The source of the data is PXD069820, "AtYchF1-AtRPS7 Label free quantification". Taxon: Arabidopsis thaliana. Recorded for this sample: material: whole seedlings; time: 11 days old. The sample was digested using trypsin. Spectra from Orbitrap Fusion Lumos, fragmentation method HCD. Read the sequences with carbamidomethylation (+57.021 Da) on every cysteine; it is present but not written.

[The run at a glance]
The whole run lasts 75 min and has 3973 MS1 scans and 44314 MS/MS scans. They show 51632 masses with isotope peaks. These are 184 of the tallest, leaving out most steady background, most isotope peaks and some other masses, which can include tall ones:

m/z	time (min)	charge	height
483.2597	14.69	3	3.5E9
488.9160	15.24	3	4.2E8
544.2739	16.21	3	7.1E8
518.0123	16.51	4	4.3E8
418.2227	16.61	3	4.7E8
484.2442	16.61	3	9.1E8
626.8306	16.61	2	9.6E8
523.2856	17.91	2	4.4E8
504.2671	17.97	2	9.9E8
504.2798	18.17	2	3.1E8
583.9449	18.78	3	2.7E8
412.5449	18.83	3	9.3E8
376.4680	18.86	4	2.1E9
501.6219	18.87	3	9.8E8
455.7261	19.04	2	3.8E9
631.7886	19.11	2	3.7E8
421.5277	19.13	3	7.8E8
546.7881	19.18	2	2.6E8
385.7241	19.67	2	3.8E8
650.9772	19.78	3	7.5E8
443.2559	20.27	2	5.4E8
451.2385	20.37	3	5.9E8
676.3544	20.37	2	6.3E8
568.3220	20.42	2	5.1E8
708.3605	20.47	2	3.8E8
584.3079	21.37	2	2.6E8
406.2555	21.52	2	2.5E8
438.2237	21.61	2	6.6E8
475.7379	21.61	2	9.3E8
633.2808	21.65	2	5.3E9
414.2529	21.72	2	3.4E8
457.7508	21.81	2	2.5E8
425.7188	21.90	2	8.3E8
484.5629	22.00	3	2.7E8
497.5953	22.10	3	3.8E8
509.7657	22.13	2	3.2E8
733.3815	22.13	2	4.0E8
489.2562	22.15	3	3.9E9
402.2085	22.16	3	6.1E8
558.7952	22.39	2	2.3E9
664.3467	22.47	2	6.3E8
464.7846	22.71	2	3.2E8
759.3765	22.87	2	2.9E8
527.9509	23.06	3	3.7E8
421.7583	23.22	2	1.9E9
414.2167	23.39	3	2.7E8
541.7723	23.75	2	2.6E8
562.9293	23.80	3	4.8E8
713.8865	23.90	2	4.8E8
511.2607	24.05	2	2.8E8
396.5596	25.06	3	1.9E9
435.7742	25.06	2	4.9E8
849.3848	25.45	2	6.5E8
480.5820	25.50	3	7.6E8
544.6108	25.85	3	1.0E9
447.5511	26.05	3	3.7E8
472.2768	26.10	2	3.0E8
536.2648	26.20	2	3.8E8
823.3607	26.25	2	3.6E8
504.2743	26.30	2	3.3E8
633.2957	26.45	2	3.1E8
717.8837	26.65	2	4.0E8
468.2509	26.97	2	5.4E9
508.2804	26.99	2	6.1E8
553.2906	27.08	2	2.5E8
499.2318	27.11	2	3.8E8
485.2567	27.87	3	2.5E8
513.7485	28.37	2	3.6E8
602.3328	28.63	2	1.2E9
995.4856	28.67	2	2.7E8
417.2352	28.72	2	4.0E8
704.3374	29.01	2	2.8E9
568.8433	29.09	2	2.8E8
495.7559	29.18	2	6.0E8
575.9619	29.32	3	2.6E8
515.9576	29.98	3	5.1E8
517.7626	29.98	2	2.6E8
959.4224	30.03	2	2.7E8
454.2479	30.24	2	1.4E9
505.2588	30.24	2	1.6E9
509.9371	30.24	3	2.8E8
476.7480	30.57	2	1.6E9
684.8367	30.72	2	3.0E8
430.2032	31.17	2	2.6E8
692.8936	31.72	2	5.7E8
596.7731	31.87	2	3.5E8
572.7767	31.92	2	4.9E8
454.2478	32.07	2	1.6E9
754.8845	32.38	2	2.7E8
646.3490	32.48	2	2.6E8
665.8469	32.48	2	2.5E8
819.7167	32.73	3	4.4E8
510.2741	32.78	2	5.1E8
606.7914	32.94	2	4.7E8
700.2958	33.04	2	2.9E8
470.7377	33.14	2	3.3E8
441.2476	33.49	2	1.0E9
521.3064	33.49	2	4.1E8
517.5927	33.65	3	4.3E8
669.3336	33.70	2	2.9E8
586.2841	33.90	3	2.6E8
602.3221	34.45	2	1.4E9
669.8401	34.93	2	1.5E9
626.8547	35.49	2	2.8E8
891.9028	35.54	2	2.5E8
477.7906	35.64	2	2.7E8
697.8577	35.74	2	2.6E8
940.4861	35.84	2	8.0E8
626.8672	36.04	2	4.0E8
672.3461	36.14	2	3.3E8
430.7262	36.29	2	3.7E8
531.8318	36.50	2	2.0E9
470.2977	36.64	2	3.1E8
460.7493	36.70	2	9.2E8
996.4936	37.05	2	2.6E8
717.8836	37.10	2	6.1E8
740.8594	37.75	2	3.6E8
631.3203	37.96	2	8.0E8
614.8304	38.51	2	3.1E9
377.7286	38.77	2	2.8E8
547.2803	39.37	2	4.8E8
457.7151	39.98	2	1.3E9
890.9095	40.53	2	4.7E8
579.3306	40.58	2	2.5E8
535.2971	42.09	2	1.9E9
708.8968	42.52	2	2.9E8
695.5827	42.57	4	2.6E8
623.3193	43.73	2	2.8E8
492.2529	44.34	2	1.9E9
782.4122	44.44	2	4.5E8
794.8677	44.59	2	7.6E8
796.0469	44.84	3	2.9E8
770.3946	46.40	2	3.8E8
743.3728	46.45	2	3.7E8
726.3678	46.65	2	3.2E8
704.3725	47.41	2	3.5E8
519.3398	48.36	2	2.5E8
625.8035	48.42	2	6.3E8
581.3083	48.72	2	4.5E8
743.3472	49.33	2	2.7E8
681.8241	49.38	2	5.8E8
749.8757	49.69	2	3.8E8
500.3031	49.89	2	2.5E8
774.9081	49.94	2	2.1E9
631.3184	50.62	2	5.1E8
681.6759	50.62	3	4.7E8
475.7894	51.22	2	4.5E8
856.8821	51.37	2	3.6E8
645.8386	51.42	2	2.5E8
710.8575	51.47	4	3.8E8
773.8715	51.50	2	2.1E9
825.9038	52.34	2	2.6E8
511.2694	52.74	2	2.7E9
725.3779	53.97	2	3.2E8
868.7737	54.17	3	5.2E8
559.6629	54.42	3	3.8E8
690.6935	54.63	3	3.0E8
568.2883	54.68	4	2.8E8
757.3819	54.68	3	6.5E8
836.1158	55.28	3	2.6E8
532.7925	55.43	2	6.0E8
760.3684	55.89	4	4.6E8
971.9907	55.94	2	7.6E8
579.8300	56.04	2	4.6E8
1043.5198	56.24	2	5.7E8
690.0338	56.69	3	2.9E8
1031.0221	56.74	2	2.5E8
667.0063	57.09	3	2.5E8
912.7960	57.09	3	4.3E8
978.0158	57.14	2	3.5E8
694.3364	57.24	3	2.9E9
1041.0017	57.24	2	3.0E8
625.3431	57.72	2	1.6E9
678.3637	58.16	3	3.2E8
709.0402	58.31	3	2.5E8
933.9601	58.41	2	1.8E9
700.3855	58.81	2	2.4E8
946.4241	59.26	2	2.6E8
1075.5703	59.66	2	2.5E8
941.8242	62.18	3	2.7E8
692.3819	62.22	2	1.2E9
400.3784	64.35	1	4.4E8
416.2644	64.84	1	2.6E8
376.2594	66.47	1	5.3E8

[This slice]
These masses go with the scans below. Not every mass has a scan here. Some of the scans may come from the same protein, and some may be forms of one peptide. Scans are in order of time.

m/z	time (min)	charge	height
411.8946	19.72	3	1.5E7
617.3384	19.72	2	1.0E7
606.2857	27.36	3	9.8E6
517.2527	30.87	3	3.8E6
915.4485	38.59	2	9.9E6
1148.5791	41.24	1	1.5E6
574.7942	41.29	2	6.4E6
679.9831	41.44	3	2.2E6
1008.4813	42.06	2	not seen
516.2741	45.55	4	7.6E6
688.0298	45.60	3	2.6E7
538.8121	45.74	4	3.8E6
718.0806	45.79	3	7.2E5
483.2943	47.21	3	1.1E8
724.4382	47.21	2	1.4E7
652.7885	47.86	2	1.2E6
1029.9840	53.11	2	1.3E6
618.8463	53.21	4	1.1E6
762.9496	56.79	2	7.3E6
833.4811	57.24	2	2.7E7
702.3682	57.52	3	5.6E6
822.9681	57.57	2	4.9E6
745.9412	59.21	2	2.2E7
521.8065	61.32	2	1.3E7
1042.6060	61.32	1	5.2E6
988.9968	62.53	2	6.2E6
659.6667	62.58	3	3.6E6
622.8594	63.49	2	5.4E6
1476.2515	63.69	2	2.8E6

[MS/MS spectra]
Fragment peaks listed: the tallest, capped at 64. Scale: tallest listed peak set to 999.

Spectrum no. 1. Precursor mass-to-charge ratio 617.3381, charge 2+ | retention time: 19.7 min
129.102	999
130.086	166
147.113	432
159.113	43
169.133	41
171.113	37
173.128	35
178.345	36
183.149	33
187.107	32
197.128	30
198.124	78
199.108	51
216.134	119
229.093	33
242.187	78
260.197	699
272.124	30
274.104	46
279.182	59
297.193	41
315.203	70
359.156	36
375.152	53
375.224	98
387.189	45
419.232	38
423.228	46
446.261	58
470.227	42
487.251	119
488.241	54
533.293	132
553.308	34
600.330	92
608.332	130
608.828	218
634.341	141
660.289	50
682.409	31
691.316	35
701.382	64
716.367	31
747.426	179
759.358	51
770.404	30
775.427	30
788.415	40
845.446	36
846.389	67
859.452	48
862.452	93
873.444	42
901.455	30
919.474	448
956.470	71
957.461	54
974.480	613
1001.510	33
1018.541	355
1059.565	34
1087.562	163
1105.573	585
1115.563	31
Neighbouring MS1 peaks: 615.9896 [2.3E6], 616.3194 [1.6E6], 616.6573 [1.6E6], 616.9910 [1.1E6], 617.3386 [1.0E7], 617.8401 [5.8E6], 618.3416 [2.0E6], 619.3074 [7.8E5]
Ranking:
  KSVGDLTSADLK (confidence 0.99)
Source protein: Phosphoglycerate kinase 1, chloroplastic (PGK1, Q9LD57)
Fragment ions: 129.102 is y1-H2O+ | 260.197 is y2+ | 974.480 is b10+ | 1105.573 is y11+ | 919.474 is y9+ | 147.113 is y1+ | 1018.541 is y10+ | 608.828 is parent-NH3++ | 747.426 is y7+ | 130.086 is y1-NH3+ | 1087.562 is b11+ | 634.341 is y6+ | 533.293 is y5+ | 608.332 is parent-H2O++ | 487.251 is b5+ | 216.134 is b2+ | 375.224 is y3+ | 862.452 is y8+ | 600.330 is b6+ | 242.187 is y2-H2O+ | 198.124 is b2-H2O+ | 956.470 is b10-H2O+ | 315.203 is b3+ | 701.382 is b7+ | 446.261 is y4+ | 957.461 is b10-NH3+ | 375.152 is internal TSAD | 199.108 is b2-NH3+ | 859.452 is b9+ | 274.104 is internal SAD | 387.189 is internal GDLT | 159.113 is internal SV-CO | 470.227 is b5-NH3+ | 297.193 is b3-H2O+ | 788.415 is b8+ | 359.156 is internal SVGD | 1059.565 is a11+ | 1001.510 is y10-NH3+ | 187.107 is internal SV | 272.124 is internal VGD | 770.404 is b8-H2O+ | 901.455 is y9-H2O+

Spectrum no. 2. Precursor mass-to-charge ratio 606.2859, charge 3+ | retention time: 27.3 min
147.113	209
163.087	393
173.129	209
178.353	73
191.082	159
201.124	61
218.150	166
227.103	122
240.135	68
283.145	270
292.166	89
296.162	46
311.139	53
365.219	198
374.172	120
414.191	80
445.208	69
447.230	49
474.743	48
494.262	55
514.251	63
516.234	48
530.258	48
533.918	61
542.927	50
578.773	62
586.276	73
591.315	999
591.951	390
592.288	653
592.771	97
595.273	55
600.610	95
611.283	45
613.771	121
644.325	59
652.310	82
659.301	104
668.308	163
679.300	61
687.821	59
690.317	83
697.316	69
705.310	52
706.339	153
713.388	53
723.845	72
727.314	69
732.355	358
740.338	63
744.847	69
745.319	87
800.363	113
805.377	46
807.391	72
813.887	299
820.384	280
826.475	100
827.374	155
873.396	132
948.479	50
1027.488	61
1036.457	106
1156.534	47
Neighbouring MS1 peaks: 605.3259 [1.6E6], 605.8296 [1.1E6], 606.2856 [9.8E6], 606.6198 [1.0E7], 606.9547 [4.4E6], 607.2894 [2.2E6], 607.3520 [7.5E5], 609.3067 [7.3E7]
Ranking:
  (+43.01)-FYKEEEKNDPEFAK (confidence 0.85)
Source protein: Phosphoglycerate kinase 1, chloroplastic (PGK1, Q9LD57)
Fragment ions: 591.315 is y5+ | 163.087 is a1+ | 732.355 is y12++ | 813.887 is y13++ | 820.384 is y7+ | 147.113 is y1+ | 365.219 is y3+ | 218.150 is y2+ | 668.308 is y11++ | 191.082 is b1+ | 706.339 is y6+ | 227.103 is internal PE | 613.771 is b9++ | 374.172 is internal PEF | 659.301 is y11-H2O++ | 600.610 is parent-NH3+++ | 292.166 is internal YK | 723.845 is y12-NH3++ | 445.208 is internal PEFA | 201.124 is y2-NH3+ | 595.273 is y10-NH3++ | 494.262 is y4+ | 948.479 is y8+ | 542.927 is y13+++ | 530.258 is y9-H2O++ | 474.743 is y8++ | 516.234 is internal KEEE | 296.162 is y5++ | 805.377 is y13-NH3++ | 611.283 is b4+

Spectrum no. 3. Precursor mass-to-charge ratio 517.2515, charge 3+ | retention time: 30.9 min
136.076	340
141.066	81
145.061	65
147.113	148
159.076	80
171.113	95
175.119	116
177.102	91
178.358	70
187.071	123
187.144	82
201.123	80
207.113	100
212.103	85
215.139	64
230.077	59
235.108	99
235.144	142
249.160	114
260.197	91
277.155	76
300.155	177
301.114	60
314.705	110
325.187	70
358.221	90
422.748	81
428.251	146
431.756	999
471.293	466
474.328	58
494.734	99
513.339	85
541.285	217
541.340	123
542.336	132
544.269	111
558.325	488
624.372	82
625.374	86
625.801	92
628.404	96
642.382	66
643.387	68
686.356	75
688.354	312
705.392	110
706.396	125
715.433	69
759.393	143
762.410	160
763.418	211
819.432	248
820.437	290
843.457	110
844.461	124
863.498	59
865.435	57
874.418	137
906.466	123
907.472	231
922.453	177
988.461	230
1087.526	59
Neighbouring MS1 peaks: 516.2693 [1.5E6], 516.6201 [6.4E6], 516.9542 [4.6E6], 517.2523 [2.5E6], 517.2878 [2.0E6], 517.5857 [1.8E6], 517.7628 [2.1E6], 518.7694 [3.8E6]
Ranking:
  ADLYVNDAFGTAHR (confidence 0.99)
Source protein: Phosphoglycerate kinase 1, chloroplastic (PGK1, Q9LD57) (or a close relative)
Fragment ions: 136.076 is immonium Y | 688.354 is y6+ | 988.461 is y9+ | 541.285 is y5+ | 300.155 is b3+ | 759.393 is y7+ | 874.418 is y8+ | 187.071 is b2+ | 175.119 is y1+ | 544.269 is y10++ | 494.734 is y9++ | 625.801 is y11++ | 159.076 is a2+ | 301.114 is internal NDA | 1087.526 is y10+

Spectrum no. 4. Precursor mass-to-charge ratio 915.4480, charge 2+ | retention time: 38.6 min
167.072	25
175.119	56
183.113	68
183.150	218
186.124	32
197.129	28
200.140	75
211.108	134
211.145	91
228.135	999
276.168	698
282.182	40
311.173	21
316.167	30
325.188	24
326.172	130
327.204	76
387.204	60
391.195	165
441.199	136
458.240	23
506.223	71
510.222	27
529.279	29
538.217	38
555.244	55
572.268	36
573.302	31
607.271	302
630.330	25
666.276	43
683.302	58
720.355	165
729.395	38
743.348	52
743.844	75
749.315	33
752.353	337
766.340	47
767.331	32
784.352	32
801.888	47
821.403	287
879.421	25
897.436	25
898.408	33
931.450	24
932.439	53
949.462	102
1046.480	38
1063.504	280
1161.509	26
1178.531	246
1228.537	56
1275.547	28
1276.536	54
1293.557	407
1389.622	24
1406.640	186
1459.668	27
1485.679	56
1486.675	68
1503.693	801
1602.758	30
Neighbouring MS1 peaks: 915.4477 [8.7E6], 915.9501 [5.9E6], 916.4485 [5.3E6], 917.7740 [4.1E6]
Ranking:
  LNVPLDDNQTITDDTR (confidence 0.99)
Source protein: Phosphoglycerate kinase 1, chloroplastic (PGK1, Q9LD57)
Fragment ions: 228.135 is b2+ | 1503.693 is y13+ | 276.168 is y2+ | 1293.557 is y11+ | 752.353 is y13++ | 607.271 is y5+ | 821.403 is y7+ | 1063.504 is y9+ | 1178.531 is y10+ | 183.150 is internal PL-CO | 1406.640 is y12+ | 720.355 is y6+ | 391.195 is y3+ | 441.199 is internal PLDD | 211.108 is b2-NH3+ | 326.172 is internal PLD | 949.462 is y8+ | 211.145 is internal PL | 327.204 is b3+ | 200.140 is a2+ | 743.844 is y13-NH3++ | 506.223 is y4+ | 1486.675 is y13-NH3+ | 683.302 is internal PLDDNQ | 1485.679 is y13-H2O+ | 175.119 is y1+ | 555.244 is internal PLDDN | 1276.536 is y11-NH3+ | 932.439 is y8-NH3+ | 743.348 is y13-H2O++ | 801.888 is y14++ | 1046.480 is y9-NH3+ | 1602.758 is y14+ | 1275.547 is y11-H2O+ | 197.129 is internal VP | 1161.509 is y10-NH3+ | 1389.622 is y12-NH3+ | 931.450 is y8-H2O+ | 311.173 is internal NVP

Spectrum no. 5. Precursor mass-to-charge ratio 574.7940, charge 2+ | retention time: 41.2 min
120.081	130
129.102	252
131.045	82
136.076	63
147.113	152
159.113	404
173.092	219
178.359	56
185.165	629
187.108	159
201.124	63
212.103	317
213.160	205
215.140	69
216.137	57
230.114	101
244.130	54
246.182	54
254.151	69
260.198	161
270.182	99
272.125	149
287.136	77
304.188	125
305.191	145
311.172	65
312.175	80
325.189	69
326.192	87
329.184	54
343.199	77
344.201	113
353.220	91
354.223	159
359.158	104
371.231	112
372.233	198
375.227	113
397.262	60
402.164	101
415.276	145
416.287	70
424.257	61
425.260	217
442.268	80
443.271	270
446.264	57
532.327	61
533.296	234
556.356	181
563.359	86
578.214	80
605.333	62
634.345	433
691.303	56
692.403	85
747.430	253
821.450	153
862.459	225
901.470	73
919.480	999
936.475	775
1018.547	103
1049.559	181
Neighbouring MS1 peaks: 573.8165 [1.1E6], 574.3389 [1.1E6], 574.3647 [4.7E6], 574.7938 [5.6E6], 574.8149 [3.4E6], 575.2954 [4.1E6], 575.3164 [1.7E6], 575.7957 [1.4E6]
Relative to scan 1, this peptide measures about 85.09 Da lighter. Recurring here: that scan's y3+, y4+, y5+, y6+, y7+, y8+, y9+ and y10+. Moved by the same mass: scan 1's b2+ to 131.045 (b1+ here), b3+ to 230.114 (b2+ here), b5+ to 402.164 (b4+ here).
Ranking:
  (+43.01)-SVGDLTSADLK (confidence 0.85)
Source protein: Phosphoglycerate kinase 1, chloroplastic (PGK1, Q9LD57)
Fragment ions: 919.480 is y9+ | 634.345 is y6+ | 212.103 is b2-H2O+ | 747.430 is y7+ | 129.102 is y1-H2O+ | 533.296 is y5+ | 862.459 is y8+ | 260.198 is y2+ | 147.113 is y1+ | 272.125 is internal VGD | 375.227 is y3+ | 1018.547 is y10+ | 402.164 is b4+ | 230.114 is b2+ | 131.045 is b1+ | 287.136 is b3+ | 901.470 is y9-H2O+ | 446.264 is y4+

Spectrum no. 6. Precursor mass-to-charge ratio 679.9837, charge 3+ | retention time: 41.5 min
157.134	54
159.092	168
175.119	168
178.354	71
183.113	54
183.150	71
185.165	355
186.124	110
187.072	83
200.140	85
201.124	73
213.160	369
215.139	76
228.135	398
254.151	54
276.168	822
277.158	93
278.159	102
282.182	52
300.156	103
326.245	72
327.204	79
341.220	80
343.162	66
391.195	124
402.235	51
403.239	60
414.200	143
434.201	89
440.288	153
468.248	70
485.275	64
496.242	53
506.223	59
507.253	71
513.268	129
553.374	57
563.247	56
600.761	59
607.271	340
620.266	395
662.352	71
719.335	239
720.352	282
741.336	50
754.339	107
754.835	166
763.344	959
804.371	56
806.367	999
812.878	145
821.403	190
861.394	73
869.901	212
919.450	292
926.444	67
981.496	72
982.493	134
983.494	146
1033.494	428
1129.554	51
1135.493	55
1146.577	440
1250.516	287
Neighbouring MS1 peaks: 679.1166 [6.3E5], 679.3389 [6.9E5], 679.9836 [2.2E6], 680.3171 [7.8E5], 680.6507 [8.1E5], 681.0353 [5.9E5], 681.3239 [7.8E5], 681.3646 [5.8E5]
Compared with scan 4, the neutral mass is about 208.05 Da heavier. Recurring here: scan 4's y1+, y2+, y3+, y4+, y5+, y6+ and y7+.
Ranking:
  ADLNVPLDDNQTITDDTR with a sodium ion in place of a proton (+21.982 Da); the site is not settled (confidence 0.90)
Source protein: Phosphoglycerate kinase 1, chloroplastic (PGK1, Q9LD57)
Fragment ions: 763.344 is y13++ | 276.168 is y2+ | 607.271 is y5+ | 720.352 is y6+ | 869.901 is y15++ | 821.403 is y7+ | 175.119 is y1+ | 754.835 is y13-NH3++ | 812.878 is y14++ | 414.200 is b4+ | 513.268 is b5+ | 391.195 is y3+ | 754.339 is y13-H2O++ | 300.156 is b3+ | 187.072 is b2+ | 327.204 is internal LNV | 861.394 is y15-NH3++ | 926.444 is y16++ | 343.162 is internal DLN | 485.275 is a5+ | 600.761 is y10++ | 506.223 is y4+ | 804.371 is y7-NH3+ | 496.242 is b5-NH3+

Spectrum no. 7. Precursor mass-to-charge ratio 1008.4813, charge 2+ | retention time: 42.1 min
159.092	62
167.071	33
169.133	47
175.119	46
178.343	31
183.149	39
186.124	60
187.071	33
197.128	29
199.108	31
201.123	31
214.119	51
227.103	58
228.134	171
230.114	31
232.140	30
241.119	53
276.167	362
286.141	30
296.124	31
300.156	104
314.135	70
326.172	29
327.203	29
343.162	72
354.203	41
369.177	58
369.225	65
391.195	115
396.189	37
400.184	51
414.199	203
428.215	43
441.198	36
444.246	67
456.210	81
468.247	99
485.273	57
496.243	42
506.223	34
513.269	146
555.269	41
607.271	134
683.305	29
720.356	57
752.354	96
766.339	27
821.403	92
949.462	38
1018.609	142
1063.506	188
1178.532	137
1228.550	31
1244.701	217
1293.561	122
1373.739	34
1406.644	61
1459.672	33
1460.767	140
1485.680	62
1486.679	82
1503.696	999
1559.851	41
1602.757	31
Against scan 6, the neutral mass is about 21.98 Da lighter. Recurring here: that scan's b5+, y1+, y2+, y3+, y4+, y5+, y6+ and y7+. Moved by the same mass, divided by the ion's charge: scan 6's y13++ to 752.354.
Ranking:
  ADLNVPLDDNQTITDDTR (confidence 0.99)
Source protein: Phosphoglycerate kinase 1, chloroplastic (PGK1, Q9LD57)
Fragment ions: 1503.696 is y13+ | 276.167 is y2+ | 414.199 is b4+ | 1063.506 is y9+ | 228.134 is internal LN | 513.269 is b5+ | 1178.532 is y10+ | 607.271 is y5+ | 1293.561 is y11+ | 391.195 is y3+ | 300.156 is b3+ | 752.354 is y13++ | 821.403 is y7+ | 1486.679 is y13-NH3+ | 343.162 is internal DLN | 444.246 is internal QTIT | 1485.680 is y13-H2O+ | 1406.644 is y12+ | 186.124 is internal NV-CO | 720.356 is y6+ | 485.273 is a5+ | 214.119 is internal NV | 169.133 is internal VP-CO | 175.119 is y1+ | 496.243 is b5-NH3+ | 949.462 is y8+ | 396.189 is b4-H2O+ | 441.198 is internal PLDD | 506.223 is y4+ | 187.071 is b2+ | 1602.757 is y14+ | 230.114 is internal QT | 683.305 is internal PLDDNQ | 327.203 is internal LNV | 326.172 is internal PLD | 197.128 is internal VP

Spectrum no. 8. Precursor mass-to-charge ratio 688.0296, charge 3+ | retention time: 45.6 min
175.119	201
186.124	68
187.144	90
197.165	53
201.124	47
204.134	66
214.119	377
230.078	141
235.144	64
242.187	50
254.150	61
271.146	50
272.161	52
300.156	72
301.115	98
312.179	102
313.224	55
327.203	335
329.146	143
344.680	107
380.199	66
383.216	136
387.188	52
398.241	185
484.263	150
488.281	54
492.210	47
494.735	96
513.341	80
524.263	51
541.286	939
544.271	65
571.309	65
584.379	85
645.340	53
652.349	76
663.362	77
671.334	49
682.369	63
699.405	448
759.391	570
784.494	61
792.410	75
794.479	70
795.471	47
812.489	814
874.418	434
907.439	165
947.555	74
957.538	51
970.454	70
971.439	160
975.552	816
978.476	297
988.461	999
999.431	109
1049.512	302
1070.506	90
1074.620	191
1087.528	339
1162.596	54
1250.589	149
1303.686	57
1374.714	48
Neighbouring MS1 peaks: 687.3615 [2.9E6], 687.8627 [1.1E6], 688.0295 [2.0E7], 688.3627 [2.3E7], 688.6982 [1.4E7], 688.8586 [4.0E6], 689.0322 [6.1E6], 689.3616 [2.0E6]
Relative to scan 3, this peptide measures about 512.33 Da heavier. Shared peaks include that scan's y1+, y5+, y7+, y8+, y9+, y9++, y10+ and y10++. Shifted by that mass: that scan's b2+ to 699.405 (b7+ here), b3+ to 812.489 (b8+ here).
Ranking:
  KLASLADLYVNDAFGTAHR (confidence 0.99)
Source protein: Phosphoglycerate kinase 1, chloroplastic (PGK1, Q9LD57) (or a close relative)
Fragment ions: 988.461 is y9+ | 541.286 is y5+ | 975.552 is b9+ | 812.489 is b8+ | 759.391 is y7+ | 699.405 is b7+ | 874.418 is y8+ | 214.119 is internal VN | 1087.528 is y10+ | 175.119 is y1+ | 1074.620 is b10+ | 971.439 is y9-NH3+ | 484.263 is y4+ | 1250.589 is y11+ | 329.146 is internal VND | 230.078 is internal ND | 383.216 is y3+ | 344.680 is y6++ | 312.179 is y2+ | 301.115 is internal NDA | 494.735 is y9++ | 1070.506 is y10-NH3+ | 584.379 is b6+ | 513.341 is b5+ | 652.349 is b12++ | 947.555 is a9+ | 300.156 is internal LAD | 970.454 is y9-H2O+ | 794.479 is b8-H2O+ | 186.124 is internal VN-CO | 380.199 is y7++ | 544.271 is y10++ | 784.494 is a8+ | 254.150 is internal LAS-H2O | 1303.686 is b12+ | 313.224 is b3+ | 488.281 is b9++ | 272.161 is internal LAS | 387.188 is internal SLAD | 957.538 is b9-H2O+ | 524.263 is y5-NH3+ | 242.187 is b2+ | 271.146 is y5++ | 671.334 is y6-NH3+ | 492.210 is internal YVND | 201.124 is internal SL

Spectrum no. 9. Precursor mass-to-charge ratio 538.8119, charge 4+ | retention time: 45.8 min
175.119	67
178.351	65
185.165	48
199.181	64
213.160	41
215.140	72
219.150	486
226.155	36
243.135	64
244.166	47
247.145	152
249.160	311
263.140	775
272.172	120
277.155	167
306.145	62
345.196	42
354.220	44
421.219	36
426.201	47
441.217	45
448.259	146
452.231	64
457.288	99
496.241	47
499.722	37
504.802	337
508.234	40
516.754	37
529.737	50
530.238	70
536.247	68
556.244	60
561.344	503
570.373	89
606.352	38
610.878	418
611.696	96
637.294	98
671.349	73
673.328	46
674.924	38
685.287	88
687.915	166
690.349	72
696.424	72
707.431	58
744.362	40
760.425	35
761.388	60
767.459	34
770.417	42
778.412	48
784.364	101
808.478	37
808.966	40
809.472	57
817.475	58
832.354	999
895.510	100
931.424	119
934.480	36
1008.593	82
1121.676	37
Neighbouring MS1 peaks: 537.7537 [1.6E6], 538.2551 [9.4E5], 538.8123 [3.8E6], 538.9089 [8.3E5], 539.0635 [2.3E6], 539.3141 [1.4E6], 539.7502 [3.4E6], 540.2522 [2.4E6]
Ranking:
  YLIENGAK(+43.01)VILSTHLGRPK (confidence 0.90)
Source protein: Phosphoglycerate kinase 1, chloroplastic (PGK1, Q9LD57)
Fragment ions: 561.344 is y10++ | 610.878 is y11++ | 504.802 is y9++ | 249.160 is a2+ | 277.155 is b2+ | 687.915 is y12-NH3++ | 448.259 is y8++ | 895.510 is y8+ | 457.288 is y4+ | 570.373 is y5+ | 1008.593 is y9+ | 696.424 is y12++ | 690.349 is b6+ | 761.388 is b7+ | 817.475 is y15++ | 707.431 is y6+ | 809.472 is y15-NH3++ M+1 | 244.166 is y2+ | 354.220 is y6++ | 808.966 is y15-NH3++ | 744.362 is b7-NH3+ | 808.478 is y7+ | 1121.676 is y10+ | 226.155 is y2-H2O+

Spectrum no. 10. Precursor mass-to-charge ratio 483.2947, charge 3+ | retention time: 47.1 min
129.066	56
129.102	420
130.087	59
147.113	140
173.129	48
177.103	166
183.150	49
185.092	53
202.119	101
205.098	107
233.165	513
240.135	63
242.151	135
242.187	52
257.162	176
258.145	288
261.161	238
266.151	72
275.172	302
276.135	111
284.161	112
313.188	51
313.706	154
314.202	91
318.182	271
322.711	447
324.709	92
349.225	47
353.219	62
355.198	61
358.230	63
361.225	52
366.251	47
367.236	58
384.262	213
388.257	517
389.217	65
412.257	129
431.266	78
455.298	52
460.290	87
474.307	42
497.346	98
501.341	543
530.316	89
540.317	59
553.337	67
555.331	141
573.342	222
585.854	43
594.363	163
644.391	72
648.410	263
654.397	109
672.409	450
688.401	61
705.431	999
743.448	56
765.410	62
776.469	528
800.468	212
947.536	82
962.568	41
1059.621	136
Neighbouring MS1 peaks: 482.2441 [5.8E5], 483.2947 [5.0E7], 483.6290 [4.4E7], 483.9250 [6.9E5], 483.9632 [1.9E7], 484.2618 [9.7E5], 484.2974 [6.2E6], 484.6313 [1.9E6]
Ranking:
  FLKPSVAGFLLQK (confidence 0.99)
Source protein: Phosphoglycerate kinase 1, chloroplastic (PGK1, Q9LD57) (or a close relative)
Fragment ions: 705.431 is y6+ | 501.341 is y4+ | 776.469 is y7+ | 388.257 is y3+ | 233.165 is a2+ | 672.409 is b6+ | 129.102 is y1-H2O+ | 275.172 is y2+ | 258.145 is y2-NH3+ | 318.182 is internal GFL | 648.410 is y5+ | 261.161 is b2+ | 573.342 is b5+ | 800.468 is b8+ | 257.162 is y2-H2O+ | 177.103 is internal GF-CO | 594.363 is y11++ | 555.331 is b5-H2O+ | 147.113 is y1+ | 1059.621 is y10+ | 242.151 is internal LQ | 412.257 is internal KPSV | 284.161 is internal PSV | 276.135 is internal AGF | 654.397 is b6-H2O+ | 205.098 is internal GF | 324.709 is y5++ | 530.316 is y10++ | 947.536 is b9+ | 431.266 is internal GFLL | 266.151 is internal PSV-H2O | 389.217 is internal AGFL | 353.219 is y6++ | 355.198 is internal PSVA | 688.401 is y6-NH3+ | 130.087 is y1-NH3+ | 743.448 is b7+ | 129.066 is internal AG | 185.092 is internal PS | 242.187 is internal LK | 313.188 is internal KPS | 585.854 is y11-NH3++ | 962.568 is y9+

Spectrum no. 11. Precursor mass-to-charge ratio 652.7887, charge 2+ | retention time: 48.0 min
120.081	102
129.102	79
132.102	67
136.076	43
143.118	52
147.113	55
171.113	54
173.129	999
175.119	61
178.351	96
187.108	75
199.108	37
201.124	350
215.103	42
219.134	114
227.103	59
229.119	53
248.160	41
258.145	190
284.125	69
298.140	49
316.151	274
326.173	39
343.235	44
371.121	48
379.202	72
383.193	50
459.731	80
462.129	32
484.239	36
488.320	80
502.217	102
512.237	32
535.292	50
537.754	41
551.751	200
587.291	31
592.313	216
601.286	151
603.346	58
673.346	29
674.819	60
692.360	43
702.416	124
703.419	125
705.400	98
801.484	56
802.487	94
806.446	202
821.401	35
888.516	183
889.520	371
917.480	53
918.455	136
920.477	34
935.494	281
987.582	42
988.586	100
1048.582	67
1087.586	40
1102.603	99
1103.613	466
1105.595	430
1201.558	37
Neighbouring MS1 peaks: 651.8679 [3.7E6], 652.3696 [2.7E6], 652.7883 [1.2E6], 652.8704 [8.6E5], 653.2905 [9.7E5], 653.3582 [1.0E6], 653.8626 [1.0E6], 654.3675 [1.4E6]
Ranking:
  ADDCIGPEVESL (confidence 0.55)
Source protein: Phosphoglycerate kinase 1, chloroplastic (PGK1, Q9LD57), if the peptide is right
Fragment ions: 201.124 is y2-H2O+ | 219.134 is y2+ | 132.102 is y1+ | 462.129 is b4+ | 673.346 is y6+

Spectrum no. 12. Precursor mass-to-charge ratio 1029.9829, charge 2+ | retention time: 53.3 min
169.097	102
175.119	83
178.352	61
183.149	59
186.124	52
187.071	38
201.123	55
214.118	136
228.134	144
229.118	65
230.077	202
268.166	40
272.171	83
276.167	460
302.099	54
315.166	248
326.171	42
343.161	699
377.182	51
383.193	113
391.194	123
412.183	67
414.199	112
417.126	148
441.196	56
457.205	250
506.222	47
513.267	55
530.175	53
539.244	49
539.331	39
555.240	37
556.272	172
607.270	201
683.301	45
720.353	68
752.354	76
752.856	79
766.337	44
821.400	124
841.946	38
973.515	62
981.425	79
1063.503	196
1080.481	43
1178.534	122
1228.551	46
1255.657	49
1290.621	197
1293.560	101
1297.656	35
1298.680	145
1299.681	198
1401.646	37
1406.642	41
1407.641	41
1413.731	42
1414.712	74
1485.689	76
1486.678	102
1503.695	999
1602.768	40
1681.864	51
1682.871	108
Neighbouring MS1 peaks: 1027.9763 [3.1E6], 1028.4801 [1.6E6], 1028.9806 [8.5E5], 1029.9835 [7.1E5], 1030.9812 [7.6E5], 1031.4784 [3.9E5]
Against scan 7, this peptide measures about 43.00 Da heavier. Shared peaks include scan 7's y7+, y9+, y10+, y11+, y12+, y13+, y13++ and y14+. Moved by the same mass: that scan's b2+ to 230.077, b3+ to 343.161, b4+ to 457.205, b5+ to 556.272.
Ranking:
  (+43.01)-ADLNVPLDDNQTITDDTR (confidence 0.85)
Source protein: Phosphoglycerate kinase 1, chloroplastic (PGK1, Q9LD57)
Fragment ions: 1503.695 is y13+ | 343.161 is b3+ | 276.167 is y2+ | 457.205 is b4+ | 315.166 is a3+ | 230.077 is b2+ | 607.270 is y5+ | 1063.503 is y9+ | 556.272 is b5+ | 228.134 is internal LN | 214.118 is internal NV | 821.400 is y7+ | 391.194 is y3+ | 1178.534 is y10+ | 1486.678 is y13-NH3+ | 1293.560 is y11+ | 175.119 is y1+ | 752.856 is y13++ M+1 | 752.354 is y13++ | 1485.689 is y13-H2O+ | 720.353 is y6+ | 229.118 is internal DL | 441.196 is internal PLDD | 201.123 is internal DL-CO | 186.124 is internal NV-CO | 539.244 is b5-NH3+ | 506.222 is y4+ | 683.301 is internal PLDDNQ | 326.171 is internal PLD | 1407.641 is y12+ M+1 | 1406.642 is y12+ | 1602.768 is y14+ | 555.240 is internal PLDDN

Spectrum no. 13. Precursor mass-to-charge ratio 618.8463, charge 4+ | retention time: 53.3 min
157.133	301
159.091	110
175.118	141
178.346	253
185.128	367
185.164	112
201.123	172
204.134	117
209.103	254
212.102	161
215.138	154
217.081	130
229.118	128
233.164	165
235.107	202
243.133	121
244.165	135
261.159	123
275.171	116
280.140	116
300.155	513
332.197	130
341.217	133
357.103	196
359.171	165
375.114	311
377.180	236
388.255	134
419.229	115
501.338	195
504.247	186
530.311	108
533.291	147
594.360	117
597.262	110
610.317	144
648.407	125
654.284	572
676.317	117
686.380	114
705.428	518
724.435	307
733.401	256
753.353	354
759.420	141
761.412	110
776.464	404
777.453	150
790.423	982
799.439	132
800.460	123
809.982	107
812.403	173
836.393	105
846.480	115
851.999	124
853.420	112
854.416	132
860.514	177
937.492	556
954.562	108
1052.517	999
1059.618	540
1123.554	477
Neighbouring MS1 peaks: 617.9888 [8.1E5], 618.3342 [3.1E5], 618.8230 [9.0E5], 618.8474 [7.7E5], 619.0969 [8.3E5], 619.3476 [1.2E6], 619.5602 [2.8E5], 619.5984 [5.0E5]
Compared with scan 10, this peptide measures about 1024.49 Da heavier. The peaks in common include scan 10's y3+, y4+, y5+, y6+, y7+, y10+, y10++ and y11++.
Ranking:
  AHASTEGVTK(+43.01)FLKPSVAGFLLQK (confidence 0.90)
Source protein: Phosphoglycerate kinase 1, chloroplastic (PGK1, Q9LD57) (or a close relative)
Fragment ions: 790.423 is b15-H2O++ | 654.284 is b7+ | 1059.618 is y10+ | 705.428 is y6+ | 776.464 is y7+ | 753.353 is b8+ | 724.435 is y13++ | 733.401 is b21+++ | 209.103 is b2+ | 377.180 is b8++ | 501.338 is y4+ | 504.247 is b10-H2O++ | 860.514 is y15++ | 201.123 is internal VT | 233.164 is internal FL-CO | 388.255 is y3+ | 648.407 is y5+ | 851.999 is y15-NH3++ | 261.159 is internal FL | 594.360 is y11++ | 275.171 is y2+ | 280.140 is b3+ | 597.262 is b6+ | 530.311 is y10++ | 809.982 is y14++ | 836.393 is b9-H2O+

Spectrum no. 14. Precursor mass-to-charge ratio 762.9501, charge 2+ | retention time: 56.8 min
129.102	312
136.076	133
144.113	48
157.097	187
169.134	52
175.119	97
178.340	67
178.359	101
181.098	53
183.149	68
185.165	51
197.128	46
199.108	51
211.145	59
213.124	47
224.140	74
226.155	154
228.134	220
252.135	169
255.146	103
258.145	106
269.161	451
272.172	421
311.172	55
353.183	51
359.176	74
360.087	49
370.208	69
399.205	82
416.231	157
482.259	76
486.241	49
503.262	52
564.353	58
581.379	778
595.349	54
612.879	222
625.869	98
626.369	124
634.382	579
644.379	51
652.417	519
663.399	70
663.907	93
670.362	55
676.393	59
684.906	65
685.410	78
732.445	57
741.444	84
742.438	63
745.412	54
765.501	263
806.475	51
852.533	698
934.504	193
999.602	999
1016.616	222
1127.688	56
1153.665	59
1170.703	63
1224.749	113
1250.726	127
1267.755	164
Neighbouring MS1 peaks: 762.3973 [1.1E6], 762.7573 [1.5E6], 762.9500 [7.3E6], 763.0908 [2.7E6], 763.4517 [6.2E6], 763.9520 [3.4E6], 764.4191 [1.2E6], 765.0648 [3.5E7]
Ranking:
  GVTPK(+43.01)FSLAPLVPR (confidence 0.90)
Source protein: Phosphoglycerate kinase 1, chloroplastic (PGK1, Q9LD57) (or a close relative)
Fragment ions: 999.602 is y9+ | 581.379 is y5+ | 852.533 is y8+ | 634.382 is y11++ | 652.417 is y6+ | 269.161 is internal PK(+43.01) | 272.172 is y2+ | 129.102 is a2+ | 765.501 is y7+ | 157.097 is b2+ | 1267.755 is y11+ | 416.231 is internal PK(+43.01)F | 1250.726 is y11-NH3+ | 626.369 is y11-NH3++ M+1 | 258.145 is b3+ | 255.146 is y2-NH3+ | 625.869 is y11-NH3++ | 175.119 is y1+ | 685.410 is y12++ M+1 | 370.208 is internal TPK(+43.01) | 183.149 is internal PL-CO | 684.906 is y12++ | 1170.703 is y10+ | 676.393 is y12-NH3++ | 211.145 is internal PL | 564.353 is y5-NH3+ | 181.098 is internal TP-H2O | 503.262 is internal PK(+43.01)FS | 169.134 is internal VP-CO | 199.108 is internal TP | 197.128 is internal VP

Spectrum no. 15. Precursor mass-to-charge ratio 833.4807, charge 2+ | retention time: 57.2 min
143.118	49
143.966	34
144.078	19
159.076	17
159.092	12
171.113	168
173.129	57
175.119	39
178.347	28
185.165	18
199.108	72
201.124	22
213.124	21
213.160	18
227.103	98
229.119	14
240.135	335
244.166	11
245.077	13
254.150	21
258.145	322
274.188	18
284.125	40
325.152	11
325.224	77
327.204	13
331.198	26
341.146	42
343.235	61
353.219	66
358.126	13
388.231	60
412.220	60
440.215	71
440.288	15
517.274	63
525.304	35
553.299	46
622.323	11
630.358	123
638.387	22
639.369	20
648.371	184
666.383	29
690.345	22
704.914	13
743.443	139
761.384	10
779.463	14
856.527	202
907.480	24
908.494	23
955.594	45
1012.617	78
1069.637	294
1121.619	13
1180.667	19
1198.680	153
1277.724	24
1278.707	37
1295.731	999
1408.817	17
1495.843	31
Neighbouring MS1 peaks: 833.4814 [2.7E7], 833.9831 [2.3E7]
Ranking:
  VASLPEGGVLLLENVR (confidence 0.99)
Source protein: Phosphoglycerate kinase 1, chloroplastic (PGK1, Q9LD57) (or a close relative)
Fragment ions: 1295.731 is y12+ | 240.135 is b3-H2O+ | 258.145 is b3+ | 1069.637 is y10+ | 856.527 is y7+ | 648.371 is y12++ | 171.113 is b2+ | 1198.680 is y11+ | 743.443 is y6+ | 630.358 is y5+ | 227.103 is internal PE | 1012.617 is y9+ | 199.108 is internal PE-CO | 440.215 is internal PEGGV | 353.219 is b4-H2O+ | 517.274 is y4+ | 388.231 is y3+ | 173.129 is internal SL-CO | 143.118 is a2+ | 553.299 is internal PEGGVL | 955.594 is y8+ | 341.146 is internal PEGG | 284.125 is internal PEG | 175.119 is y1+ | 1495.843 is y14+ | 1277.724 is y12-H2O+ | 201.124 is internal SL | 639.369 is y12-H2O++ | 1180.667 is y11-H2O+ | 274.188 is y2+ | 185.165 is internal VL-CO | 213.160 is internal VL | 1408.817 is y13+ | 159.076 is internal AS | 327.204 is internal GGVL | 704.914 is y13++

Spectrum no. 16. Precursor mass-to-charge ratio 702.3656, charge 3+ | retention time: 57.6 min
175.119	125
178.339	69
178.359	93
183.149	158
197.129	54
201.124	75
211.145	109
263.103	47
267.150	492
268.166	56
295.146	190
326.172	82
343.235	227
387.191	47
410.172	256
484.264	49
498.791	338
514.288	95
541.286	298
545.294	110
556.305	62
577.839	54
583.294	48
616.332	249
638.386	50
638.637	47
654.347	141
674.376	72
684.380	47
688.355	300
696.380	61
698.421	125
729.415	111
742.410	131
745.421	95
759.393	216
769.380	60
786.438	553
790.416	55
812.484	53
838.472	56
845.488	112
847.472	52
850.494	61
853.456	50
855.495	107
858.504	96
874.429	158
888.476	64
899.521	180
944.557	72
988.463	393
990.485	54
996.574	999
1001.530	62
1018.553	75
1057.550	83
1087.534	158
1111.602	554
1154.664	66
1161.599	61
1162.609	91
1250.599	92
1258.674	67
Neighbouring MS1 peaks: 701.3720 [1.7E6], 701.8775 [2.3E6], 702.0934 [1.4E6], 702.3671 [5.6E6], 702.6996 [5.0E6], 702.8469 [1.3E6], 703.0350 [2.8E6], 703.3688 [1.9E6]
Compared with scan 8, the neutral mass is about 43.01 Da heavier. The peaks in common include that scan's y1+, y4+, y5+, y7+, y8+, y9+, y10+ and y11+. Shifted by that mass: scan 8's b7+ to 742.410, b8+ to 855.495, b9+ to 1018.553.
Ranking:
  (+43.01)-KLASLADLYVNDAFGTAHR (confidence 0.80)
Source protein: Phosphoglycerate kinase 1, chloroplastic (PGK1, Q9LD57) (or a close relative), if the peptide is right
Fragment ions: 988.463 is y9+ | 688.355 is y6+ | 541.286 is y5+ | 616.332 is b11++ | 759.393 is y7+ | 874.429 is y8+ | 1087.534 is y10+ | 742.410 is b7+ | 175.119 is y1+ | 855.495 is b8+ | 1250.599 is y11+ | 1018.553 is b9+ | 1001.530 is b9-NH3+ | 268.166 is b2-NH3+ | 838.472 is b8-NH3+ | 484.264 is y4+ | 387.191 is internal SLAD

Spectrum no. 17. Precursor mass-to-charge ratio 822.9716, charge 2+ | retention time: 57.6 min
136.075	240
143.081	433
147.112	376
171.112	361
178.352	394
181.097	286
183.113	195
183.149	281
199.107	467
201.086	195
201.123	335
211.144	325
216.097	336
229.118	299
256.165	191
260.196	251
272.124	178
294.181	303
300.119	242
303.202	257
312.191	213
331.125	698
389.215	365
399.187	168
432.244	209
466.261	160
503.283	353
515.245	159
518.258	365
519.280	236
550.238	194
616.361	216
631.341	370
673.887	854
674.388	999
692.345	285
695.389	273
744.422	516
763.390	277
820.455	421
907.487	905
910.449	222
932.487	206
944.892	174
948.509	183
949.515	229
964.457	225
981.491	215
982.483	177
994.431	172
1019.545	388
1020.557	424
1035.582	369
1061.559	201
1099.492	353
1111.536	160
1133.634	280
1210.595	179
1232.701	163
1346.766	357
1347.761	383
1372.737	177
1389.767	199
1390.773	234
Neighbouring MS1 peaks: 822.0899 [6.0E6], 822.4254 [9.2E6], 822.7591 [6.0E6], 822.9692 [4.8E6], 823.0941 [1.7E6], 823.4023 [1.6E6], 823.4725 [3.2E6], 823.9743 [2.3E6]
Ranking:
  AAIPTIK(+43.01)YLIENGAK (confidence 0.60)
  (+43.01)-AAIPTIKYLIENGAK (confidence 0.10)
Source protein: Phosphoglycerate kinase 1, chloroplastic (PGK1, Q9LD57), if the peptide is right
Fragment ions under the best match: 907.487 is y8+ | 744.422 is y7+ | 143.081 is b2+ | 147.112 is y1+ | 631.341 is y6+ | 389.215 is y4+ | 518.258 is y5+ | 201.123 is y2-NH3+ | 294.181 is internal IPT-H2O | 695.389 is y12++ | 136.075 is immonium Y | 519.280 is internal YLIE | 1390.773 is y12+ M+1 | 312.191 is internal IPT | 1061.559 is y9-NH3+ | 1389.767 is y12+ | 256.165 is b3+ | 1372.737 is y12-NH3+

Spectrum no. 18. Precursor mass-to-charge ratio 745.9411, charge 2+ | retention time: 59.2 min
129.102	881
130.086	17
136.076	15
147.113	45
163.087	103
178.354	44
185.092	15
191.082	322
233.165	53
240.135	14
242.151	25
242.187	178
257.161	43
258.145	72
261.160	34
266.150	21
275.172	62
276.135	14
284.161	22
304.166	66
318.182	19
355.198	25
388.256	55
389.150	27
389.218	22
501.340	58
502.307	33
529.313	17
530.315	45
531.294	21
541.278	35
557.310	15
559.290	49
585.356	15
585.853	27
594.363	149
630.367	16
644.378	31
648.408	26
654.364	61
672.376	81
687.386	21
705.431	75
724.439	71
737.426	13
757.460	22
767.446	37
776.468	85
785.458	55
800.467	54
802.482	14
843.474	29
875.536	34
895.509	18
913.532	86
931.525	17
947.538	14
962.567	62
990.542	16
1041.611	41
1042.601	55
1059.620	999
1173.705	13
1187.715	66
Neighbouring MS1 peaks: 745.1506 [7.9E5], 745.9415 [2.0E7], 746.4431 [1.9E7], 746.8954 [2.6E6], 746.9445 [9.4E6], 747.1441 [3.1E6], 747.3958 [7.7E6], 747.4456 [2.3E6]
Compared with scan 10, this peptide measures about 43.01 Da heavier. Recurring here: that scan's y4+, y5+, y6+, y7+, y9+, y10+, y10++ and y11++. Shifted by that mass: that scan's b2+ to 304.166, b8+ to 843.474, b9+ to 990.542.
Ranking:
  (+43.01)-FLKPSVAGFLLQK (confidence 0.90)
Source protein: Phosphoglycerate kinase 1, chloroplastic (PGK1, Q9LD57) (or a close relative)
Fragment ions: 1059.620 is y10+ | 129.102 is y1-H2O+ | 191.082 is b1+ | 242.187 is internal LK | 594.363 is y11++ | 163.087 is a1+ | 776.468 is y7+ | 705.431 is y6+ | 258.145 is y2-NH3+ | 304.166 is b2+ | 1187.715 is y11+ | 275.172 is y2+ | 962.567 is y9+ | 501.340 is y4+ | 1042.601 is y10-NH3+ | 388.256 is y3+ | 233.165 is internal FL-CO | 559.290 is internal PSVAGF | 530.315 is y10++ | 147.113 is y1+ | 257.161 is y2-H2O+ | 1041.611 is y10-H2O+ | 875.536 is y8+ | 261.160 is internal FL | 502.307 is internal FLLQ | 843.474 is b8+ | 585.853 is y11-NH3++ | 648.408 is y5+ | 242.151 is internal LQ | 355.198 is internal PSVA | 284.161 is internal PSV | 389.218 is internal AGFL | 266.150 is internal PSV-H2O | 318.182 is internal GFL | 130.086 is y1-NH3+ | 529.313 is b4+ | 990.542 is b9+ | 185.092 is internal PS | 585.356 is y11-H2O++ | 276.135 is internal AGF | 737.426 is parent-NH3++

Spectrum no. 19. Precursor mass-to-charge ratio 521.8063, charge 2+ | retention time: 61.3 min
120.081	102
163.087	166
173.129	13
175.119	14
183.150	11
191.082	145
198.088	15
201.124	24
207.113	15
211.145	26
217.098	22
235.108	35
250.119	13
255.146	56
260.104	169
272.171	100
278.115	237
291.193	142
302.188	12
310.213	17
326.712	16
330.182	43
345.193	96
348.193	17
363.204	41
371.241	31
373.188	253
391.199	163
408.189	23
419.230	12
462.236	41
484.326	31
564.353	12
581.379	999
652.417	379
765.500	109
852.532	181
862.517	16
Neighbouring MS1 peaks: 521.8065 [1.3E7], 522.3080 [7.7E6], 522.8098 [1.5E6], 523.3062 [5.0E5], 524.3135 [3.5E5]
Relative to scan 14, the neutral mass is about 482.29 Da lighter. The peaks in common include that scan's y1+, y2+, y5+, y6+, y7+ and y8+.
Ranking:
  (+43.01)-FSLAPLVPR (confidence 0.90)
Source protein: Phosphoglycerate kinase 1, chloroplastic (PGK1, Q9LD57) (or a close relative)
Fragment ions: 581.379 is y5+ | 652.417 is y6+ | 373.188 is b3-H2O+ | 278.115 is b2+ | 852.532 is y8+ | 260.104 is b2-H2O+ | 163.087 is a1+ | 391.199 is b3+ | 191.082 is b1+ | 291.193 is y5++ | 765.500 is y7+ | 120.081 is immonium F | 272.171 is y2+ | 255.146 is y2-NH3+ | 363.204 is a3+ | 462.236 is b4+ | 484.326 is y4+ | 371.241 is y3+ | 211.145 is internal PL | 201.124 is internal SL | 310.213 is internal PLV | 326.712 is y6++ | 175.119 is y1+ | 173.129 is internal SL-CO | 250.119 is a2+ | 564.353 is y5-NH3+ | 183.150 is internal PL-CO

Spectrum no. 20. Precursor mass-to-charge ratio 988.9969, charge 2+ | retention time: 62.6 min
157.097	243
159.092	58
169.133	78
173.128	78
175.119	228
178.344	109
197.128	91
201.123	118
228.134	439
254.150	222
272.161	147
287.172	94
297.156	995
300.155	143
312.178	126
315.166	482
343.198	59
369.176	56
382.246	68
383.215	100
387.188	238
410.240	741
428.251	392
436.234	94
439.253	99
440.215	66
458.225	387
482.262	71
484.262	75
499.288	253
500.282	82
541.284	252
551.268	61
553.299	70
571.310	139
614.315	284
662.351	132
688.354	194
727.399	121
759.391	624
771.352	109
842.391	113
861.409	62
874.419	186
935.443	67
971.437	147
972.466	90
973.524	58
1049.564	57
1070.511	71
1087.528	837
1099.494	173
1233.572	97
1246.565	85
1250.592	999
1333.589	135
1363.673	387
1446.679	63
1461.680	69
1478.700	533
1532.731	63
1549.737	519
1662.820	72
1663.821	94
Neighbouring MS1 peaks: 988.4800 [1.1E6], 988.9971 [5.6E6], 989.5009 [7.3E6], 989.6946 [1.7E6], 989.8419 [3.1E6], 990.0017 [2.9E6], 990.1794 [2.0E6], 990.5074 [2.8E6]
Relative to scan 8, the neutral mass is about 85.09 Da lighter. The peaks in common include that scan's y2+, y3+, y4+, y5+, y7+, y8+, y10+ and y11+. Moved by the same mass: that scan's b2+ to 157.097 (b1+ here), b3+ to 228.134 (b2+ here), b5+ to 428.251 (b4+ here), b6+ to 499.288 (b5+ here), b7+ to 614.315 (b6+ here).
Ranking:
  (+43.01)-LASLADLYVNDAFGTAHR (confidence 0.90)
Source protein: Phosphoglycerate kinase 1, chloroplastic (PGK1, Q9LD57) (or a close relative)
Fragment ions: 1250.592 is y11+ | 297.156 is b3-H2O+ | 1087.528 is y10+ | 410.240 is b4-H2O+ | 759.391 is y7+ | 1478.700 is y13+ | 1549.737 is y14+ | 315.166 is b3+ | 228.134 is b2+ | 428.251 is b4+ | 1363.673 is y12+ | 614.315 is b6+ | 499.288 is b5+ | 541.284 is y5+ | 157.097 is b1+ | 387.188 is internal SLAD | 175.119 is y1+ | 254.150 is internal ASL-H2O | 688.354 is y6+ | 874.419 is y8+ | 971.437 is y9-NH3+ | 272.161 is internal ASL | 300.155 is internal LAD | 312.178 is y2+ | 727.399 is b7+ | 201.123 is internal SL | 383.215 is y3+ | 1233.572 is y11-NH3+ | 287.172 is a3+ | 1663.821 is y15+ M+1 | 173.128 is internal SL-CO | 484.262 is y4+ | 1662.820 is y15+ | 1461.680 is y13-NH3+ | 343.198 is internal ASLA

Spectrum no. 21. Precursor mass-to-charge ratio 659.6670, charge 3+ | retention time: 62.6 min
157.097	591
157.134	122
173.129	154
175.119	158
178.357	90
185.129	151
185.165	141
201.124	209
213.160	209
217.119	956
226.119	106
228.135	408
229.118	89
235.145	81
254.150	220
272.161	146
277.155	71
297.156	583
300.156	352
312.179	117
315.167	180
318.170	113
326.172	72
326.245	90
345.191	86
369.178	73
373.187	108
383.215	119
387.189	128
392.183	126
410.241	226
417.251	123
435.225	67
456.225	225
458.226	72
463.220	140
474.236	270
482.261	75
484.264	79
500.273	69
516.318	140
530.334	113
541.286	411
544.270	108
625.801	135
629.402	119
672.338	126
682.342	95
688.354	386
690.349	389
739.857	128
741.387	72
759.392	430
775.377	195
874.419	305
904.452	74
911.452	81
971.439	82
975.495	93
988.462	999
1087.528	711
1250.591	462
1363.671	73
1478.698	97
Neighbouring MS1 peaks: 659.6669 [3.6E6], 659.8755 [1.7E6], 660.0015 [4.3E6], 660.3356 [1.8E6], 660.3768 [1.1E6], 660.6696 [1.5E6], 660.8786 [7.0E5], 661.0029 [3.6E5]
The same neutral mass as scan 20, at another charge and at about the same time. Recurring here: that scan's y5+, y6+, y7+, y8+, y10+, y11+, y12+ and y13+.
Ranking:
  (+43.01)-LASLADLYVNDAFGTAHR (confidence 0.90)
Source protein: Phosphoglycerate kinase 1, chloroplastic (PGK1, Q9LD57) (or a close relative)
Fragment ions: 988.462 is y9+ | 1087.528 is y10+ | 157.097 is b1+ | 297.156 is b3-H2O+ | 1250.591 is y11+ | 759.392 is y7+ | 541.286 is y5+ | 228.135 is b2+ | 688.354 is y6+ | 300.156 is internal LAD | 874.419 is y8+ | 410.241 is b4-H2O+ | 254.150 is internal ASL-H2O | 201.124 is internal SL | 775.377 is y14++ | 315.167 is b3+ | 175.119 is y1+ | 173.129 is internal SL-CO | 185.129 is internal LA | 272.161 is internal ASL | 463.220 is internal ADLY | 625.801 is y11++ | 387.189 is internal SLAD | 739.857 is y13++ | 392.183 is internal DLY | 157.134 is internal LA-CO | 383.215 is y3+ | 312.179 is y2+ | 544.270 is y10++ | 1478.698 is y13+ | 682.342 is y12++ | 229.118 is internal DL | 971.439 is y9-NH3+ | 484.264 is y4+ | 1363.671 is y12+ | 741.387 is y7-H2O+ | 277.155 is internal LY

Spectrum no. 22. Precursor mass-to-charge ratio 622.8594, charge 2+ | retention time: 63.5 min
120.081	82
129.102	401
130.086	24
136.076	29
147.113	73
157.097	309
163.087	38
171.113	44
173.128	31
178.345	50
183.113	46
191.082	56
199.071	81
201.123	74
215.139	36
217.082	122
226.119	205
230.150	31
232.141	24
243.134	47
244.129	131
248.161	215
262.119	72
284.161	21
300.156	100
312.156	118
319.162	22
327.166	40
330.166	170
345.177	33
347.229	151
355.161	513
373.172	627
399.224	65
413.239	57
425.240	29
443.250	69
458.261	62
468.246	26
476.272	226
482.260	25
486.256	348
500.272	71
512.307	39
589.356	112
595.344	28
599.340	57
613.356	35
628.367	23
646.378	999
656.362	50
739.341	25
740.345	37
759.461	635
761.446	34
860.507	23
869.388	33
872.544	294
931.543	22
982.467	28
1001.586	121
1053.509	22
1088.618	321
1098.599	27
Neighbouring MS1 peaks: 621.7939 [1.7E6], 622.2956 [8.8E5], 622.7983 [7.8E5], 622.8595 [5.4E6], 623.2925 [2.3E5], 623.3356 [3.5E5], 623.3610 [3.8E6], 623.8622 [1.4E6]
Ranking:
  (+43.01)-LSELLGIEVTK (confidence 0.90)
Source protein: Phosphoglycerate kinase 1, chloroplastic (PGK1, Q9LD57)
Fragment ions: 646.378 is y6+ | 759.461 is y7+ | 373.172 is b3+ | 355.161 is b3-H2O+ | 129.102 is a1+ | 486.256 is b4+ | 1088.618 is y10+ | 157.097 is b1+ | 872.544 is y8+ | 476.272 is y4+ | 248.161 is y2+ | 226.119 is b2-H2O+ | 330.166 is internal SEL | 347.229 is y3+ | 244.129 is b2+ | 217.082 is internal SE | 1001.586 is y9+ | 312.156 is internal SEL-H2O | 589.356 is y5+ | 300.156 is internal GIE | 199.071 is internal SE-H2O | 201.123 is internal VT | 147.113 is y1+ | 443.250 is internal SELL | 399.224 is internal GIEV | 458.261 is y4-H2O+ | 599.340 is b5+ | 413.239 is internal ELLG | 656.362 is b6+ | 243.134 is internal EL | 183.113 is internal VT-H2O | 171.113 is internal LG | 215.139 is internal EL-CO | 345.177 is a3+ | 230.150 is y2-H2O+ | 173.128 is internal VT-CO | 1098.599 is b10+ | 468.246 is b4-H2O+ | 130.086 is y1-NH3+ | 628.367 is y6-H2O+

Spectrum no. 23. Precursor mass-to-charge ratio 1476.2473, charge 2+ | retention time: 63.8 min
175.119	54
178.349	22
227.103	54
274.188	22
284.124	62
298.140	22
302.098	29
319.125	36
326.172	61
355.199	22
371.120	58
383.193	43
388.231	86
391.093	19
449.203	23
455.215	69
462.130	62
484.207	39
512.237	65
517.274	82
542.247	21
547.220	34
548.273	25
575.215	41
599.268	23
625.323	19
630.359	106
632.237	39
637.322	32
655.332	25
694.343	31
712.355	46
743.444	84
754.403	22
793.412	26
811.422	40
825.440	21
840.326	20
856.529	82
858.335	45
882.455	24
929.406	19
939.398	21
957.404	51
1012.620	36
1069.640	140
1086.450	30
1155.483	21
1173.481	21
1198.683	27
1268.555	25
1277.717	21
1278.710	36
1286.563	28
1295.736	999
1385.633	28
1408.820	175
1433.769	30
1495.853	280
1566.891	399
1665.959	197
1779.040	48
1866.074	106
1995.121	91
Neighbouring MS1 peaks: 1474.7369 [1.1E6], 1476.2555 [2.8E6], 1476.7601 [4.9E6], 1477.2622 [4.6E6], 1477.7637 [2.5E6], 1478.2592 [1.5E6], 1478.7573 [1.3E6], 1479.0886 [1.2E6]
Against scan 15, the neutral mass is about 1285.53 Da heavier. Recurring here: that scan's y6+, y7+, y9+, y10+, y11+, y12+, y13+ and y14+.
Ranking:
  ADDCIGPEVESLVASLPEGGVLLLENVR (confidence 0.90)
Source protein: Phosphoglycerate kinase 1, chloroplastic (PGK1, Q9LD57)
Fragment ions: 1295.736 is y12+ | 1566.891 is y15+ | 1495.853 is y14+ | 1665.959 is y16+ | 1408.820 is y13+ | 1069.640 is y10+ | 630.359 is y5+ | 1866.074 is y18+ | 1995.121 is y19+ | 388.231 is y3+ | 743.444 is y6+ | 856.529 is y7+ | 517.274 is y4+ | 455.215 is internal PEVE | 284.124 is internal GPE | 462.130 is b4+ | 326.172 is internal PEV | 175.119 is y1+ | 227.103 is internal PE | 957.404 is b9+ | 1779.040 is y17+ | 858.335 is b8+ | 383.193 is internal GPEV | 575.215 is b5+ | 632.237 is b6+ | 1278.710 is y12-NH3+ | 1012.620 is y9+ | 547.220 is a5+ | 1086.450 is b10+ | 302.098 is b3+ | 1286.563 is b12+ | 1385.633 is b13+ | 1198.683 is y11+ | 655.332 is internal PEVESL | 1268.555 is b12-H2O+ | 274.188 is y2+ | 542.247 is internal PEVES | 1173.481 is b11+ | 1277.717 is y12-H2O+ | 939.398 is b9-H2O+ | 840.326 is b8-H2O+ | 391.093 is internal DDC | 929.406 is a9+

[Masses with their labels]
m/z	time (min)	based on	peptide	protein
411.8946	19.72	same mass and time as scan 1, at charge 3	KSVGDLTSADLK	PGK1
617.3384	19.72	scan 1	KSVGDLTSADLK	PGK1
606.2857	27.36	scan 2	(+43.01)-FYKEEEKNDPEFAK	PGK1
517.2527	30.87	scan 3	ADLYVNDAFGTAHR	PGK1 (or a close relative)
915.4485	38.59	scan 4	LNVPLDDNQTITDDTR	PGK1
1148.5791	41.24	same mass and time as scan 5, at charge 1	(+43.01)-SVGDLTSADLK	PGK1
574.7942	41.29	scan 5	(+43.01)-SVGDLTSADLK	PGK1
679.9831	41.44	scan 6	ADLNVPLDDNQTITDDTR and a sodium ion in place of a proton (+21.982 Da), position not fixed by the fragments	PGK1
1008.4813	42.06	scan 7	ADLNVPLDDNQTITDDTR	PGK1
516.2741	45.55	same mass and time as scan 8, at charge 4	KLASLADLYVNDAFGTAHR	PGK1 (or a close relative)
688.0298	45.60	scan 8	KLASLADLYVNDAFGTAHR	PGK1 (or a close relative)
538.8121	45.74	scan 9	YLIENGAK(+43.01)VILSTHLGRPK	PGK1
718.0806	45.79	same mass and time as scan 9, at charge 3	YLIENGAK(+43.01)VILSTHLGRPK	PGK1
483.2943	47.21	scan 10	FLKPSVAGFLLQK	PGK1 (or a close relative)
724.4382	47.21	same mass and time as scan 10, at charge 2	FLKPSVAGFLLQK	PGK1 (or a close relative)
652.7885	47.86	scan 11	ADDCIGPEVESL (uncertain)	PGK1, if the peptide is right
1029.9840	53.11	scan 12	(+43.01)-ADLNVPLDDNQTITDDTR	PGK1
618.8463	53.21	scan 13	AHASTEGVTK(+43.01)FLKPSVAGFLLQK	PGK1 (or a close relative)
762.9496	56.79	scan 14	GVTPK(+43.01)FSLAPLVPR	PGK1 (or a close relative)
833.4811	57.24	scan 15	VASLPEGGVLLLENVR	PGK1 (or a close relative)
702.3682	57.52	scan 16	(+43.01)-KLASLADLYVNDAFGTAHR (uncertain)	PGK1 (or a close relative), if the peptide is right
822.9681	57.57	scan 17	AAIPTIK(+43.01)YLIENGAK (uncertain)	PGK1, if the peptide is right
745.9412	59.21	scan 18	(+43.01)-FLKPSVAGFLLQK	PGK1 (or a close relative)
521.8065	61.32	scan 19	(+43.01)-FSLAPLVPR	PGK1 (or a close relative)
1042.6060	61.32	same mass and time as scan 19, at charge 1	(+43.01)-FSLAPLVPR	PGK1 (or a close relative)
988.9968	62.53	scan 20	(+43.01)-LASLADLYVNDAFGTAHR	PGK1 (or a close relative)
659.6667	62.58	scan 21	(+43.01)-LASLADLYVNDAFGTAHR	PGK1 (or a close relative)
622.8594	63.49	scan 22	(+43.01)-LSELLGIEVTK	PGK1
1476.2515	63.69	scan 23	ADDCIGPEVESLVASLPEGGVLLLENVR	PGK1

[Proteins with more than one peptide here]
- Scans 1, 2, 3, 4, 5, 6, 7, 8, 9, 10, 12, 13, 14, 15, 18, 19, 20, 21, 22 and 23: 16 peptides of Phosphoglycerate kinase 1, chloroplastic (PGK1, Q9LD57). These scans cover residues 80-91, 99-116 and 126-253 of its 481 residues. 8 of the peptides could also come from a close relative. Scans 11, 16 and 17 may belong here too.